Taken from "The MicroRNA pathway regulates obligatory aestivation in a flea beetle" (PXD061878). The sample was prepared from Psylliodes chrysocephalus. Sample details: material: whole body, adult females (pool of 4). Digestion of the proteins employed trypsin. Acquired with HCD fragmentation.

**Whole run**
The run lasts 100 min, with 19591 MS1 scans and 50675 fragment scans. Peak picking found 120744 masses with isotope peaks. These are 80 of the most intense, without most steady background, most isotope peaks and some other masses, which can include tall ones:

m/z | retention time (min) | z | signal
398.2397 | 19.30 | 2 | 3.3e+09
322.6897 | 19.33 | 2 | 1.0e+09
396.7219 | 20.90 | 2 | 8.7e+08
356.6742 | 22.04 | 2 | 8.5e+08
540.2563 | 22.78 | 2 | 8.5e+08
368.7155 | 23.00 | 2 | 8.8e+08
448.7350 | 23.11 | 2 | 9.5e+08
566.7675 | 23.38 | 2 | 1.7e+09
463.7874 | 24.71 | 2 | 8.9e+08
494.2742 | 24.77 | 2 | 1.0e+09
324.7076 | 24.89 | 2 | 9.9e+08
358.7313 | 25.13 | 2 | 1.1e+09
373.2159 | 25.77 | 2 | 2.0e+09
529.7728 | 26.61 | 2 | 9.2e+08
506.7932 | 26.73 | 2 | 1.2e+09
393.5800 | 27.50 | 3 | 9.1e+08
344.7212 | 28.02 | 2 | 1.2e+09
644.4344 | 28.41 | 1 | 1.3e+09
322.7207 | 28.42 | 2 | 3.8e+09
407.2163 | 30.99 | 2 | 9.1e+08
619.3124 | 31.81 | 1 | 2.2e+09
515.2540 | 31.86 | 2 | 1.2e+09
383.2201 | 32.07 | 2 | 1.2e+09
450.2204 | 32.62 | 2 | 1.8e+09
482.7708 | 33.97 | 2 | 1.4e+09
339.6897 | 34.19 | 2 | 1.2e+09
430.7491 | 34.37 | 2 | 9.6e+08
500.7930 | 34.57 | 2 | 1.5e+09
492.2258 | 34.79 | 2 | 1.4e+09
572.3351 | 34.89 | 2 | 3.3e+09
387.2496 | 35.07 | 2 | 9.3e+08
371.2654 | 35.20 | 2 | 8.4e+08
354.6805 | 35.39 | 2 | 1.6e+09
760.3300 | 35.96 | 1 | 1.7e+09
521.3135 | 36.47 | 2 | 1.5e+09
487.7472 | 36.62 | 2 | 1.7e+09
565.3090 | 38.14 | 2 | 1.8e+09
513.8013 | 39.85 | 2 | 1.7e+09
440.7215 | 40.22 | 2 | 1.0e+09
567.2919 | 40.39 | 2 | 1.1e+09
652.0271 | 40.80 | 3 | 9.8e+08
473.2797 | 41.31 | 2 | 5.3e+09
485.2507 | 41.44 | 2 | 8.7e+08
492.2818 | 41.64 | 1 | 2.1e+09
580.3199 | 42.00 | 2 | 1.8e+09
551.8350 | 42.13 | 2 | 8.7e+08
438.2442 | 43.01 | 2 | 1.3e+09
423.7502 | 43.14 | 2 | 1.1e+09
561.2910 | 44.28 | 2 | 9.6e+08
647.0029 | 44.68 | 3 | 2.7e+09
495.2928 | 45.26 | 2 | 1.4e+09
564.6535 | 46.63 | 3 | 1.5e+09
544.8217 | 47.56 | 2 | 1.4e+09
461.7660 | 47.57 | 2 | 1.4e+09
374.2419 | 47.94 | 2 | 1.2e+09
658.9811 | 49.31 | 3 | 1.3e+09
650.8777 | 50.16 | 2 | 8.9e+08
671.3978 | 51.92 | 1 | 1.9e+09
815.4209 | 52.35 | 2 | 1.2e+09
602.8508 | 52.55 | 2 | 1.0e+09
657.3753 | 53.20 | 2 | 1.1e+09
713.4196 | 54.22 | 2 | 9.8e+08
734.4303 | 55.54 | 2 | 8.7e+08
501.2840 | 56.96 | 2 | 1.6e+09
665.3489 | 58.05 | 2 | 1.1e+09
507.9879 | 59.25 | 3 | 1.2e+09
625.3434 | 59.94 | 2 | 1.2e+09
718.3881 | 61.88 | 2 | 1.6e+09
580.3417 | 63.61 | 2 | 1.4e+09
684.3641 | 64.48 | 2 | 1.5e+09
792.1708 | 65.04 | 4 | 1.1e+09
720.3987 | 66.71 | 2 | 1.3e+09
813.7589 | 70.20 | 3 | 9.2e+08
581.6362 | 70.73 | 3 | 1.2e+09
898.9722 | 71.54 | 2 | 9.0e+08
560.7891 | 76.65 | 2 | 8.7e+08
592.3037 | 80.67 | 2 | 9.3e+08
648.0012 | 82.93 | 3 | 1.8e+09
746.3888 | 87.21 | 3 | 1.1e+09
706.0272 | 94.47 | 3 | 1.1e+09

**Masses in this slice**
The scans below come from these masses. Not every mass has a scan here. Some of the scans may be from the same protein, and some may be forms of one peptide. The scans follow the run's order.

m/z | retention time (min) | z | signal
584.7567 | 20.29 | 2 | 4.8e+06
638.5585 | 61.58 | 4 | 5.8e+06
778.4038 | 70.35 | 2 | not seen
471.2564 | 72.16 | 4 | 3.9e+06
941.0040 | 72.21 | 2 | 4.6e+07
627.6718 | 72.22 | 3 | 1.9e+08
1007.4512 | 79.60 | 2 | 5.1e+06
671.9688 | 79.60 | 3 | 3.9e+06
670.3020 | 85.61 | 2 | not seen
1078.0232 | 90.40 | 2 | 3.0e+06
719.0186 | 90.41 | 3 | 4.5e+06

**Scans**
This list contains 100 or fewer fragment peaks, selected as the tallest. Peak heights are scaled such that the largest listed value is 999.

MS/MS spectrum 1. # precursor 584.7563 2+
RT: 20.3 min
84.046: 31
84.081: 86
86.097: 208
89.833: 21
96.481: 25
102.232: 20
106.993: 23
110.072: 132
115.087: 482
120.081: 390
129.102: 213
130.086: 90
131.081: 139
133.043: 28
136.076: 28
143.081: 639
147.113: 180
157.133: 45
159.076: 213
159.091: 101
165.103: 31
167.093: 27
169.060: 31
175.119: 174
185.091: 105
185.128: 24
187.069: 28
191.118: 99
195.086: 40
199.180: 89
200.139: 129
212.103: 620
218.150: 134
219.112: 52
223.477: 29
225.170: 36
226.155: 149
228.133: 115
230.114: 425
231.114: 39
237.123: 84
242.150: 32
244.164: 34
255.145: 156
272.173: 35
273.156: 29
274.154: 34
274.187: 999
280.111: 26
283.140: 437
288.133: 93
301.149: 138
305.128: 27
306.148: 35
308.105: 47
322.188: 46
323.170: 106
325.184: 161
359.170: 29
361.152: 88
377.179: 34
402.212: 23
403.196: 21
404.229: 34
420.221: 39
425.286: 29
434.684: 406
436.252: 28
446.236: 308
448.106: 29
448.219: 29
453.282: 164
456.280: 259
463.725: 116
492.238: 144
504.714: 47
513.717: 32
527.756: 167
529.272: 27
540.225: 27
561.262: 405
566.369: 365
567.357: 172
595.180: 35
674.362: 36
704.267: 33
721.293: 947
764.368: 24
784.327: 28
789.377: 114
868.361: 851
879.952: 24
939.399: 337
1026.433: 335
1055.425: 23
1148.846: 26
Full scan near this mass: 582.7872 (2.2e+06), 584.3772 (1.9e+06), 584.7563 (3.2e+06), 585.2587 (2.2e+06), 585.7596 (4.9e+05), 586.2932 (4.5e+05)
First choice: AASAFC[+57.0215]DGDVR
Chance of being right: 0.99
Annotated peaks: y2 at 274.187 | y6 at 721.293 | y7 at 868.361 | b2 at 143.081 | b3-18 at 212.103 | a2 at 115.087 | b4-18 at 283.140 | b3 at 230.114 | y7^2 at 434.684 | y5 at 561.262 | imm. F at 120.081 | y8 at 939.399 | y9 at 1026.433 | y4 at 446.236 | int. AS at 159.076 | y1 at 175.119 | int. AS-28 at 131.081 | b4 at 301.149 | int. AF-28 at 191.118 | y6^2 at 361.152 | int. AF at 219.112 | int. FC[+57.0215] at 308.105 | y9-18^2 at 504.714 | a5 at 420.221 | int. ASAF at 377.179 | y6-17 at 704.267 | y9^2 at 513.717 | a4 at 273.156 | b5 at 448.219 | imm. C(cam) at 133.043 | int. FC[+57.0215]-28 at 280.111

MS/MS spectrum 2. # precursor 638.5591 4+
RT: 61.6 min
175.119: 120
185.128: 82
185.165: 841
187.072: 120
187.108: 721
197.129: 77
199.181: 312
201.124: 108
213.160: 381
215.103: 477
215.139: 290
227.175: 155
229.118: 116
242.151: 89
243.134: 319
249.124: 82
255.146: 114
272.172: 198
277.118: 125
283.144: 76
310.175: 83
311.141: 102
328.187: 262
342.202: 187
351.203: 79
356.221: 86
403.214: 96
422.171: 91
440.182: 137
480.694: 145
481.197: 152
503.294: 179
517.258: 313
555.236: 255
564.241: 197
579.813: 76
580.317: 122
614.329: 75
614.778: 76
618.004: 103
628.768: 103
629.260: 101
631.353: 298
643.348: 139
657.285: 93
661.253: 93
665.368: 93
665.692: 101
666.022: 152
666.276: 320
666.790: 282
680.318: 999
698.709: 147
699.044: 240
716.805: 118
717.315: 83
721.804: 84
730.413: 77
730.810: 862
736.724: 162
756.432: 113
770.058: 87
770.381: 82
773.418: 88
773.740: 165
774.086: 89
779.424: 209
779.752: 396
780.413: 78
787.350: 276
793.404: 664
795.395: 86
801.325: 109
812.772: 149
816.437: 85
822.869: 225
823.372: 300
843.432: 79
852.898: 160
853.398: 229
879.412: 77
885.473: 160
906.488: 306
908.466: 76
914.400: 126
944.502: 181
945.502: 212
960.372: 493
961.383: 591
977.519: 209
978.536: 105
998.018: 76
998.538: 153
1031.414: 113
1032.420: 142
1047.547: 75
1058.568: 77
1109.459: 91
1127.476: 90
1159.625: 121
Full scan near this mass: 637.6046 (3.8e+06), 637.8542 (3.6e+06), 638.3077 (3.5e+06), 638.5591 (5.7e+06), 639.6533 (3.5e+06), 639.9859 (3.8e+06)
First choice: HIHTYEDSGSFGELALLYNMPR selected as M+1
Chance of being right: 0.99
Annotated peaks: y5 at 680.318 | b13^2 at 730.810 | y6 at 793.404 | y4 at 517.258 | y7 at 906.488 | b15^2 isotope at 823.372 | b14^2 at 787.350 | b10-18^2 at 555.236 | b15^2 at 822.869 | y8 at 977.519 | y2 at 272.172 | b10^2 at 564.241 | y1 at 175.119 | y2-17 at 255.146 | b11-18^2 at 628.768 | y3 at 403.214 | b12-18^2 at 657.285 | b10-18 at 1109.459 | b10 at 1127.476 | b13-18^2 at 721.804 | b16^2 at 879.412

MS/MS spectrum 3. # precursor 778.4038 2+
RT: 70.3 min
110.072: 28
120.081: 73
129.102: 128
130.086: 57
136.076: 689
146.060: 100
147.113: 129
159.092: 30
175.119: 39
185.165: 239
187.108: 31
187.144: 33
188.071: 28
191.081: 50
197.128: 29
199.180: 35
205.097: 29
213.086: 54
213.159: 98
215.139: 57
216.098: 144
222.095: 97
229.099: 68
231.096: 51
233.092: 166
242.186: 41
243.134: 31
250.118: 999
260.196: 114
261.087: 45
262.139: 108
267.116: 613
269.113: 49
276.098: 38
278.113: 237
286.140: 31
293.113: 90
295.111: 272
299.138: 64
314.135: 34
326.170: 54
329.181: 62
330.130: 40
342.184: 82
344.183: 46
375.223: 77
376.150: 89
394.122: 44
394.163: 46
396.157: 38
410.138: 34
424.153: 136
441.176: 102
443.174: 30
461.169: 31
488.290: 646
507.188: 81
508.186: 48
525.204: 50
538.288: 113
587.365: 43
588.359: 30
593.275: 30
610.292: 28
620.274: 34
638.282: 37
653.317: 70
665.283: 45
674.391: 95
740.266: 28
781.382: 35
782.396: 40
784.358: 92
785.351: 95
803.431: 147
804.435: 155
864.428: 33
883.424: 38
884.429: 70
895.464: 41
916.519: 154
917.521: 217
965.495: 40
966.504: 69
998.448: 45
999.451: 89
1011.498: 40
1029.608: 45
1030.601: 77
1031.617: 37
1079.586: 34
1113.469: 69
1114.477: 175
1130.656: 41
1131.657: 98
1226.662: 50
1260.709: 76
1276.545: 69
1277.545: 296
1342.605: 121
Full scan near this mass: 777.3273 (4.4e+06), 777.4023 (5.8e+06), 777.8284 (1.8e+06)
First choice: MYETLIESVPMLK selected as M+2
Chance of being right: 0.99
Annotated peaks: imm. Y at 136.076 | y4 at 488.290 | a2 at 267.116 | b2 at 295.111 | y8 isotope at 917.521 | y7 isotope at 804.435 | y8 at 916.519 | y7 at 803.431 | b3 at 424.153 | y1 at 147.113 | y1-18 at 129.102 | y2 at 260.196 | y10 isotope at 1131.657 | y6 at 674.391 | int. YET-18 at 376.150 | int. PML at 342.184 | b4-18 at 507.188 | y6-17^2 at 329.181 | y1-17 at 130.086 | int. ETL-18 at 326.170 | b4 at 525.204 | int. ETL at 344.183 | int. YET at 394.163 | y9 at 1029.608 | y5 at 587.365 | y2-18 at 242.186 | y10 at 1130.656 | a3 at 396.157 | b5 at 638.282 | b5-18 at 620.274 | a5 at 610.292

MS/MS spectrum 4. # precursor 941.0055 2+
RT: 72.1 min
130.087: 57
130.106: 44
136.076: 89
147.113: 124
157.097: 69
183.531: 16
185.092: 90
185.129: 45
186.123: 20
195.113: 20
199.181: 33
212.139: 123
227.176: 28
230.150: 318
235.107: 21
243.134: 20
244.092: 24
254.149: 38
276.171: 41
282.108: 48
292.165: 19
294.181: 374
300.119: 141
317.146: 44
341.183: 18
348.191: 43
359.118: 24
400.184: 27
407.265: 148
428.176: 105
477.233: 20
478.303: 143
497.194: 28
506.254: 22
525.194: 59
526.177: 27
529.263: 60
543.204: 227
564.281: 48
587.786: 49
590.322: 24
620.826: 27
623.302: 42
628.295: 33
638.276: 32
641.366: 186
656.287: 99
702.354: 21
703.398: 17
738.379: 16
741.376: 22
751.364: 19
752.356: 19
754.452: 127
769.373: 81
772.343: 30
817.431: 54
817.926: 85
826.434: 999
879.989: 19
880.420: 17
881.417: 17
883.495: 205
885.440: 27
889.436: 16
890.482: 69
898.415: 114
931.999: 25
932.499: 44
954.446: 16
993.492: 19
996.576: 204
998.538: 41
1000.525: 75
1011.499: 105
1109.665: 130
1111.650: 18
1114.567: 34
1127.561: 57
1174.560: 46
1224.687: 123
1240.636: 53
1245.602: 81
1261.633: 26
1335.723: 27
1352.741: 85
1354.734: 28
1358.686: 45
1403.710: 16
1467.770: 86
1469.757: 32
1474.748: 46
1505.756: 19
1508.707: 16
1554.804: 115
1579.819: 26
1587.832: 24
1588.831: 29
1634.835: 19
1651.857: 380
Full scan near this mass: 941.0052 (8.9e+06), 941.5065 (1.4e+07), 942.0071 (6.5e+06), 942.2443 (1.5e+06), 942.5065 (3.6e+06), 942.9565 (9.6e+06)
First choice: TKPSDQDLLEIYALFK
Chance of being right: 0.99
Annotated peaks: y14^2 at 826.434 | y14 at 1651.857 | y2 at 294.181 | b2 at 230.150 | int. PSDQD at 543.204 | y7 at 883.495 | y8 at 996.576 | y5 at 641.366 | y3 at 407.265 | y4 at 478.303 | int. PSD at 300.119 | y9 at 1109.665 | y6 at 754.452 | y1 at 147.113 | b2-18 at 212.139 | y10 at 1224.687 | y13 at 1554.804 | int. PSDQ at 428.176 | int. PSDQDL at 656.287 | int. PS at 185.092 | imm. Y at 136.076 | y12 at 1467.770 | y11 at 1352.741 | y14-17^2 at 817.926 | int. PS-28 at 157.097 | y15^2 at 890.482 | b5 at 529.263 | b10 at 1127.561 | y1-17 at 130.087 | y14-18^2 at 817.431 | b11 at 1240.636 | b10^2 at 564.281 | int. PSD-18 at 282.108 | b13 at 1474.748 | int. AL at 185.129 | precursor-17^2 at 932.499 | int. IYA at 348.191 | y2-18 at 276.171 | int. LL-28 at 199.181 | b7 at 772.343 | b14 isotope at 1588.831 | int. LL at 227.176 | b11^2 at 620.826 | b8 at 885.440 | y11-17 at 1335.723 | precursor-18^2 at 931.999 | int. DQ at 244.092 | int. DQD at 359.118 | b14 at 1587.832 | b12^2 at 702.354 | int. YA at 235.107 | int. LE at 243.134 | int. EIYA at 477.233 | y14-17 at 1634.835 | b12 at 1403.710

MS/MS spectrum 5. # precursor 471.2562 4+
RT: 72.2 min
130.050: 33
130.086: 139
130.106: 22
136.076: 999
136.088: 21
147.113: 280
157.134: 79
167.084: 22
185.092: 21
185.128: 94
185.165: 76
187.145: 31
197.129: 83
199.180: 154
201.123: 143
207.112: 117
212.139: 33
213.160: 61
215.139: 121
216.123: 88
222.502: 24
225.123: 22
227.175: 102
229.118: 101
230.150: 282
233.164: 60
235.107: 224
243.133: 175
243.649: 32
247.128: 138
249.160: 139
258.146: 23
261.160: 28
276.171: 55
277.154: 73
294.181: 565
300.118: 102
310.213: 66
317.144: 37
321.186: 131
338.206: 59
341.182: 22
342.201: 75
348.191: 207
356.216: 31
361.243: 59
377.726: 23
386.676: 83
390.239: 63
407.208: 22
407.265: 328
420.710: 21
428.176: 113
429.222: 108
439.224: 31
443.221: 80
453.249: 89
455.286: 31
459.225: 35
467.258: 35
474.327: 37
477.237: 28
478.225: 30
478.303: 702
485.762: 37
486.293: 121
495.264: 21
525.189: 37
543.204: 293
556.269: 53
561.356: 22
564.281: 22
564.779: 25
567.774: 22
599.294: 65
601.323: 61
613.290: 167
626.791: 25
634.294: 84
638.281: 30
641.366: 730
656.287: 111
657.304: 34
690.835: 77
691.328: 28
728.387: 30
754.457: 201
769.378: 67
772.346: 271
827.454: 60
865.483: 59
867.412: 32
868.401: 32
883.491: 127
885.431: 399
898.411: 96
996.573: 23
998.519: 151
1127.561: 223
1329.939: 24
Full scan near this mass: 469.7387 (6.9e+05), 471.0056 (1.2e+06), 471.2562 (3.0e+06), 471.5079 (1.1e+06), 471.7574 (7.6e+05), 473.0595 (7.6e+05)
First choice: TKPSDQDLLEIYALFK selected as M+1
Chance of being right: 0.99
Annotated peaks: imm. Y at 136.076 | y5 at 641.366 | y4 at 478.303 | y2 at 294.181 | b8 at 885.431 | y3 at 407.265 | int. PSDQD at 543.204 | b2 at 230.150 | y1 at 147.113 | b7 at 772.346 | int. YA at 235.107 | b10 at 1127.561 | int. IYA at 348.191 | y6 at 754.457 | int. LE at 243.133 | int. LL-28 at 199.180 | b9 at 998.519 | int. DL-28 at 201.123 | y1-17 at 130.086 | y5^2 at 321.186 | y7 at 883.491 | int. LE-28 at 215.139 | int. YA-28 at 207.112 | int. PSDQ at 428.176 | int. PSDQDL at 656.287 | int. PSD at 300.118 | int. LL at 227.175 | int. DL at 229.118 | int. AL at 185.128 | b7^2 at 386.676 | b8^2 at 443.221 | int. AL-28 at 157.134 | int. DLL at 342.201 | y2-17 at 277.154 | y3-17 at 390.239 | int. LF-28 at 233.164 | int. LLE-18 at 338.206 | y7-18 at 865.483 | y2-18 at 276.171 | b2-18 at 212.139 | b8-18 at 867.412 | b8-17 at 868.401 | int. LLE at 356.216 | int. LF at 261.160 | int. EIYA at 477.237 | b10^2 isotope at 564.779 | y6^2 at 377.726 | y8 at 996.573 | b10^2 at 564.281 | int. LE-18 at 225.123 | int. PS at 185.092 | int. YALF at 495.264

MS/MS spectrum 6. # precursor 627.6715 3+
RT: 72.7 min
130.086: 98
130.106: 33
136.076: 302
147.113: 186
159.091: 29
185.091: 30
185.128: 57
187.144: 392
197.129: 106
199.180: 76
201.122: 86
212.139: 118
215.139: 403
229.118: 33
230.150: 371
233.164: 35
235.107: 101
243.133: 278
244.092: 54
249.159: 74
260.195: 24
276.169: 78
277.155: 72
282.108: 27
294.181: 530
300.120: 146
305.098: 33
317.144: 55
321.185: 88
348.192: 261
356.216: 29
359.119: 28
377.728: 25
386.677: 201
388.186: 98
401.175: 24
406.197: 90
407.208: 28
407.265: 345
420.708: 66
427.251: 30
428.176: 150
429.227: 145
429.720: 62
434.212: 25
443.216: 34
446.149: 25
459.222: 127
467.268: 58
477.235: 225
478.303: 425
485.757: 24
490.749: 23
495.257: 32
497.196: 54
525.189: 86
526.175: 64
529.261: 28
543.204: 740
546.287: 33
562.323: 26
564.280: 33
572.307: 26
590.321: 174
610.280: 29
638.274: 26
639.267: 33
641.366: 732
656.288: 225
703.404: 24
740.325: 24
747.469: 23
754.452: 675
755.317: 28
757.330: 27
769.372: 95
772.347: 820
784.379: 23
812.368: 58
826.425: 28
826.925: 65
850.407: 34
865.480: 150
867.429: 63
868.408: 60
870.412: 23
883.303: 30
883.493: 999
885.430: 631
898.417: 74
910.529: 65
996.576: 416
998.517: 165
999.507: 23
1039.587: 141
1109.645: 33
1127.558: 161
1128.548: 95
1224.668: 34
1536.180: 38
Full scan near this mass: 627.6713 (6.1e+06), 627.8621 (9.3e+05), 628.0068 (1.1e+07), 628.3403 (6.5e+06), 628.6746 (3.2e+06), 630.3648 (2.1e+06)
The same neutral mass as scan 4, in a different charge state. Recurring here: scan 4's y2, y3, y4, y5, y6, y7, y8 and y14^2.
First choice: TKPSDQDLLEIYALFK
Chance of being right: 0.99
Annotated peaks: y7 at 883.493 | b7 at 772.347 | int. PSDQD at 543.204 | y5 at 641.366 | y6 at 754.452 | b8 at 885.430 | y2 at 294.181 | y4 at 478.303 | y8 at 996.576 | int. LE-28 at 215.139 | b2 at 230.150 | y3 at 407.265 | imm. Y at 136.076 | int. LE at 243.133 | int. IYA at 348.192 | int. PSDQDL at 656.288 | int. EIYA at 477.235 | b7^2 at 386.677 | y1 at 147.113 | b9 at 998.517 | b10 at 1127.558 | int. PSDQ at 428.176 | y7-18 at 865.480 | int. PSD at 300.120 | b2-18 at 212.139 | int. YA at 235.107 | int. EIY-18 at 388.186 | y1-17 at 130.086 | int. EIY at 406.197 | y5^2 at 321.185 | int. DL-28 at 201.122 | y2-18 at 276.169 | y2-17 at 277.155 | b8-17 at 868.408 | int. AL at 185.128 | int. DQ at 244.092 | b8^2 at 443.216 | int. DL at 229.118 | b10^2 at 564.280 | int. YALF at 495.257 | int. PS at 185.091 | int. LLE at 356.216 | int. DQD at 359.119 | y14^2 at 826.425 | b5 at 529.261 | b7-17 at 755.317 | int. PSD-18 at 282.108 | y6^2 at 377.728 | int. SDQD at 446.149 | b8-18^2 at 434.212

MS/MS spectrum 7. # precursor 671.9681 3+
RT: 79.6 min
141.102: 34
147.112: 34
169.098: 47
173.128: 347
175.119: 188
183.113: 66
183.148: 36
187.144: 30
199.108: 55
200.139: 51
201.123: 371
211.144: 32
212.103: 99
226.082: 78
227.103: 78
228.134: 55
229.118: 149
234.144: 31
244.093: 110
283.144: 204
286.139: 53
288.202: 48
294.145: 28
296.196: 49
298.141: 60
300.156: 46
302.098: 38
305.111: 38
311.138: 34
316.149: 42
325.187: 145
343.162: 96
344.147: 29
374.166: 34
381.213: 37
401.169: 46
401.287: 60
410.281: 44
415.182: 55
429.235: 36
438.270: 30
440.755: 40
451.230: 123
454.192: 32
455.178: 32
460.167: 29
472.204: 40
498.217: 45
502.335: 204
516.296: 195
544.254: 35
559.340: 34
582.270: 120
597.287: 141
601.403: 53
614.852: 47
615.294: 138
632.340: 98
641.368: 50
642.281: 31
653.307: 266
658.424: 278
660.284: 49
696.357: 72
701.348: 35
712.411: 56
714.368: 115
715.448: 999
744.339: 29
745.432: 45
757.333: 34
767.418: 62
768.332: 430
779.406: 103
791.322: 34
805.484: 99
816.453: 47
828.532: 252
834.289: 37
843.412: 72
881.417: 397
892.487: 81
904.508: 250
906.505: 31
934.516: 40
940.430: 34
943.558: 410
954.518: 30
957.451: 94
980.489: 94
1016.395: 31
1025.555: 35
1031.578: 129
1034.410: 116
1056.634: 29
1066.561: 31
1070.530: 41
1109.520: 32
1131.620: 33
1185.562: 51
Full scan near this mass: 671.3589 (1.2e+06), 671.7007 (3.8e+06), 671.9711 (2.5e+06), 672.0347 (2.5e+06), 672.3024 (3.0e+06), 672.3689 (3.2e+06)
First choice: SLDSEQMNEVLDAMFER
Chance of being right: 0.99
Annotated peaks: y6 at 768.332 | y7 at 881.417 | b2 at 201.123 | a2 at 173.128 | y5 at 653.307 | y1 at 175.119 | y3 at 451.230 | y4 at 582.270 | b9 at 1034.410 | int. NEV at 343.162 | y8 at 980.489 | b2-18 at 183.113 | b3-18 at 298.141 | b6 at 660.284 | int. LDA at 300.156 | b3 at 316.149 | b7 at 791.322 | y9 at 1109.520 | b9-18 at 1016.395 | int. DSEQ at 460.167
Probably co-isolated: VTLDDAVENIDIGGVTLLR, 3+, precursor 671.70. Ions: y2 at 288.202 | y3 at 401.287 | b4 at 429.235 | y4 at 502.335 | y5 at 601.403 | b6 at 615.294 | y6 at 658.424 | b7 at 714.368 | y7 at 715.448 | y8 at 828.532 | b8 at 843.412 | y9 at 943.558 | b9 at 957.451 | y10 at 1056.634 | b10 at 1070.530 | b11 at 1185.562

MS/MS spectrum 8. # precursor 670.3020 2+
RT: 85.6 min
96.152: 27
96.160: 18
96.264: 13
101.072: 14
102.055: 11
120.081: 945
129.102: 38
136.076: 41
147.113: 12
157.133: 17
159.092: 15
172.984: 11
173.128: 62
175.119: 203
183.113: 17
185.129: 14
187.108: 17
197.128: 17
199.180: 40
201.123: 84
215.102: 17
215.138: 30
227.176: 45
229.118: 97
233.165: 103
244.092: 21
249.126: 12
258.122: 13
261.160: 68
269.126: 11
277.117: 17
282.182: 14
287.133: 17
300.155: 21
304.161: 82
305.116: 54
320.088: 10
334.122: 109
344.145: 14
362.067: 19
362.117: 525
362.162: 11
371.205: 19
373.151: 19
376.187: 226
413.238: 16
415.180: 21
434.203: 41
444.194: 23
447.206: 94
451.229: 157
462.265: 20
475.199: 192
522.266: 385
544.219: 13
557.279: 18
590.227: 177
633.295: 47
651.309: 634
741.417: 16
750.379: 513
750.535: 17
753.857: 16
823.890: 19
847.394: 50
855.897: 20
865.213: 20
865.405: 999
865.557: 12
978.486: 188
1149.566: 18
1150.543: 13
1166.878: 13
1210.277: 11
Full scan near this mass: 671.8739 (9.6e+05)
First choice: C[+39.9949]AFLDVEAFER
Chance of being right: 0.70
Annotated peaks: y7 at 865.405 | imm. F at 120.081 | y5 at 651.309 | b3 at 362.117 | y6 at 750.379 | y4 at 522.266 | int. FLD at 376.187 | y1 at 175.119 | b4 at 475.199 | y8 at 978.486 | b5 at 590.227 | y3 at 451.229 | a3 at 334.122 | int. FL-28 at 233.165 | int. LD at 229.118 | a4 at 447.206 | int. LD-28 at 201.123 | y2 at 304.161 | int. FL at 261.160 | y7-18 at 847.394 | y5-18 at 633.295 | y3-17 at 434.203 | int. VEA at 300.155 | int. DVEA at 415.180 | int. DV-28 at 187.108 | int. FE at 277.117 | y2-17 at 287.133 | int. DV at 215.102 | int. DVE at 344.145 | int. FE-28 at 249.126 | imm. E at 102.055

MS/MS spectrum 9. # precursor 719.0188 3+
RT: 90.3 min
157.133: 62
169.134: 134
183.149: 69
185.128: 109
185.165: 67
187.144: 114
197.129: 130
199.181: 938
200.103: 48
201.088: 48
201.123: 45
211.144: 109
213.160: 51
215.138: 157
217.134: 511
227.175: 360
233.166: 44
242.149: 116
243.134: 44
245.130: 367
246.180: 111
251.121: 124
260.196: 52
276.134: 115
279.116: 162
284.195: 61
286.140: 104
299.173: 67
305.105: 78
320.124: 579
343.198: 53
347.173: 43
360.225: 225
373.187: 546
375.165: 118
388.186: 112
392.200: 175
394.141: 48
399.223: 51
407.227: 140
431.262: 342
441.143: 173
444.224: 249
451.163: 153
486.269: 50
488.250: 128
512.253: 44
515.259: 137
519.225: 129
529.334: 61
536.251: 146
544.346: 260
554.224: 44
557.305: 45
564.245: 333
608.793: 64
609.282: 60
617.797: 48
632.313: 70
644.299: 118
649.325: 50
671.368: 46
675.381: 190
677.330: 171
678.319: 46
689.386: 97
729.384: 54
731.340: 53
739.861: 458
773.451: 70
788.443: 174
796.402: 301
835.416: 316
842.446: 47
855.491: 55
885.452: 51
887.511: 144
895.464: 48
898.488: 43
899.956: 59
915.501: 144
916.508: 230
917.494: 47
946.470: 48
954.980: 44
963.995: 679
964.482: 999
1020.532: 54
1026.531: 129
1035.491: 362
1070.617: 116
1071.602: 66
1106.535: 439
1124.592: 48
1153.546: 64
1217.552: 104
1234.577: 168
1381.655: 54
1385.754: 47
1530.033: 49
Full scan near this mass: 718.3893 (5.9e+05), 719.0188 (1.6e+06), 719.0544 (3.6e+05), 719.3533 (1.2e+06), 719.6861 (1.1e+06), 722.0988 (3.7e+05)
First choice: GDFMLLPFQAAEC[+57.0215]MLANVK
Chance of being right: 0.99
Annotated peaks: b3 at 320.124 | int. PFQ at 373.187 | y13^2 at 739.861 | y10 at 1106.535 | y9 at 1035.491 | y4 at 431.262 | b5 at 564.245 | y7 at 835.416 | y14^2 at 796.402 | y5 at 544.346 | int. PFQA at 444.224 | y3 at 360.225 | y6 at 675.381 | int. FML at 392.200 | b6 at 677.330 | y11 at 1234.577 | b4 at 451.163 | a5 at 536.251 | int. PFQAA at 515.259 | int. PFQAAE at 644.299 | y2 at 246.180 | y11-17 at 1217.552 | int. LAN at 299.173 | y11-18^2 at 608.793 | y11-17^2 at 609.282 | y12 at 1381.655 | y3-17 at 343.198 | y13-17^2 at 731.340 | int. LPFQ at 486.269 | y11^2 at 617.797 | int. DFM at 394.141 | int. FQA at 347.173

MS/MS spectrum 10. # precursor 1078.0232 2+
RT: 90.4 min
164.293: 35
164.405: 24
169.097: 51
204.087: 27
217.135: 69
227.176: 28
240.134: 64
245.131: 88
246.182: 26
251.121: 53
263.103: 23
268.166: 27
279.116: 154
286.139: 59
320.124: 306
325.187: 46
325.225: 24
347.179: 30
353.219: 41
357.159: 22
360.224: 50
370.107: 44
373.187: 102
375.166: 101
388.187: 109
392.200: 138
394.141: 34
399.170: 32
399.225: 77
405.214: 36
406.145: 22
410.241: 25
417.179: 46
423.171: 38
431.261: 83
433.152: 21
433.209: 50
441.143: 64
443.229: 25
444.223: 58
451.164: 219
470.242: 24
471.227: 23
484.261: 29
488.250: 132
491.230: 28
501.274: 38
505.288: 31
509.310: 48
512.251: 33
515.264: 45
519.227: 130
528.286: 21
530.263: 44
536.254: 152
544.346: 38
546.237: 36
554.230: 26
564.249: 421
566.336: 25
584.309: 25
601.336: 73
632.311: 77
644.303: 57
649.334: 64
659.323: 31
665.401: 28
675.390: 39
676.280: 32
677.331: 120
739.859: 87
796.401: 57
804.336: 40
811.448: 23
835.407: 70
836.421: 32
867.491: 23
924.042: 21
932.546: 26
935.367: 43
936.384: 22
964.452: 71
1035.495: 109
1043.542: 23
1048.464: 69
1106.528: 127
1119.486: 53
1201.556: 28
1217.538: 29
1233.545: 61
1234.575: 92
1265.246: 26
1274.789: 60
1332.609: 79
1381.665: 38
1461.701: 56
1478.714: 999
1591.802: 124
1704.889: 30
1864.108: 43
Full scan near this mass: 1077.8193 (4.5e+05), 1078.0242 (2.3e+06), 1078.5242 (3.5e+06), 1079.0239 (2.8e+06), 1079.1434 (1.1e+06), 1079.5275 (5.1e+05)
The same neutral mass as scan 9, in a different charge state and at about the same time. Shared peaks include scan 9's y5, y6, y7, y9, y10, y12, y13^2 and y14^2.
First choice: GDFMLLPFQAAEC[+57.0215]MLANVK
Chance of being right: 0.99
Annotated peaks: y13 at 1478.714 | b5 at 564.249 | b3 at 320.124 | b4 at 451.164 | int. FM at 279.116 | a5 at 536.254 | int. FML at 392.200 | y10 at 1106.528 | y14 at 1591.802 | b6 at 677.331 | y9 at 1035.495 | int. PFQ at 373.187 | int. ML at 245.131 | y13^2 at 739.859 | y4 at 431.261 | y8 at 964.452 | y7 at 835.407 | int. ML-28 at 217.135 | a6 at 649.334 | int. PFQA at 444.223 | y14^2 at 796.401 | int. PFQAAE at 644.303 | y13-17 at 1461.701 | int. FM-28 at 251.121 | y3 at 360.224 | int. PFQAA at 515.264 | y6 at 675.390 | a4 at 423.171 | y5 at 544.346 | y12 at 1381.665 | b5-18 at 546.237 | int. DFM at 394.141 | b6-18 at 659.323 | int. FMLL at 505.288 | y15 at 1704.889 | int. LL at 227.176 | y2 at 246.182 | int. DF at 263.103 | b4-18 at 433.152

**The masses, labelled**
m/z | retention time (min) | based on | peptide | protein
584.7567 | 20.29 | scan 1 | AASAFC[+57.0215]DGDVR | cAMP-dependent protein kinase type II regulatory subunit (A0A9P0D4J9)
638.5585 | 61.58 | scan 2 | HIHTYEDSGSFGELALLYNMPR selected as M+1 | cAMP-dependent protein kinase type II regulatory subunit (A0A9P0D4J9)
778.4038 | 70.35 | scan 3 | MYETLIESVPMLK selected as M+2 | cAMP-dependent protein kinase type II regulatory subunit (A0A9P0D4J9)
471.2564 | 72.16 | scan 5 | TKPSDQDLLEIYALFK selected as M+1 | ACB domain-containing protein (A0A9P0GNR4)
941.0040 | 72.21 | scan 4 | TKPSDQDLLEIYALFK | ACB domain-containing protein (A0A9P0GNR4)
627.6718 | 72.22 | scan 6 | TKPSDQDLLEIYALFK | ACB domain-containing protein (A0A9P0GNR4)
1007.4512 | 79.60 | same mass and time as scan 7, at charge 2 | SLDSEQMNEVLDAMFER | cAMP-dependent protein kinase type II regulatory subunit (A0A9P0D4J9)
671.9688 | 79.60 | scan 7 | SLDSEQMNEVLDAMFER | cAMP-dependent protein kinase type II regulatory subunit (A0A9P0D4J9)
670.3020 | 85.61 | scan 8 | C[+39.9949]AFLDVEAFER (uncertain) | cAMP-dependent protein kinase type II regulatory subunit (A0A9P0D4J9), if the peptide is right
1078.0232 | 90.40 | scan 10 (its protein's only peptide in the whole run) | GDFMLLPFQAAEC[+57.0215]MLANVK | Tudor domain-containing protein (A0A9P0G6X4) (rests on one peptide)
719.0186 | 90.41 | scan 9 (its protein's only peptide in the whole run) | GDFMLLPFQAAEC[+57.0215]MLANVK | Tudor domain-containing protein (A0A9P0G6X4) (rests on one peptide)

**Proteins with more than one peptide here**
- Scans 1, 2, 3 and 7: 4 peptides of cAMP-dependent protein kinase type II regulatory subunit (PSYICH_LOCUS11074, A0A9P0D4J9). These scans cover residues 135-151, 191-212, 246-258 and 336-346 of its 391 residues. Scan 8 may belong here too.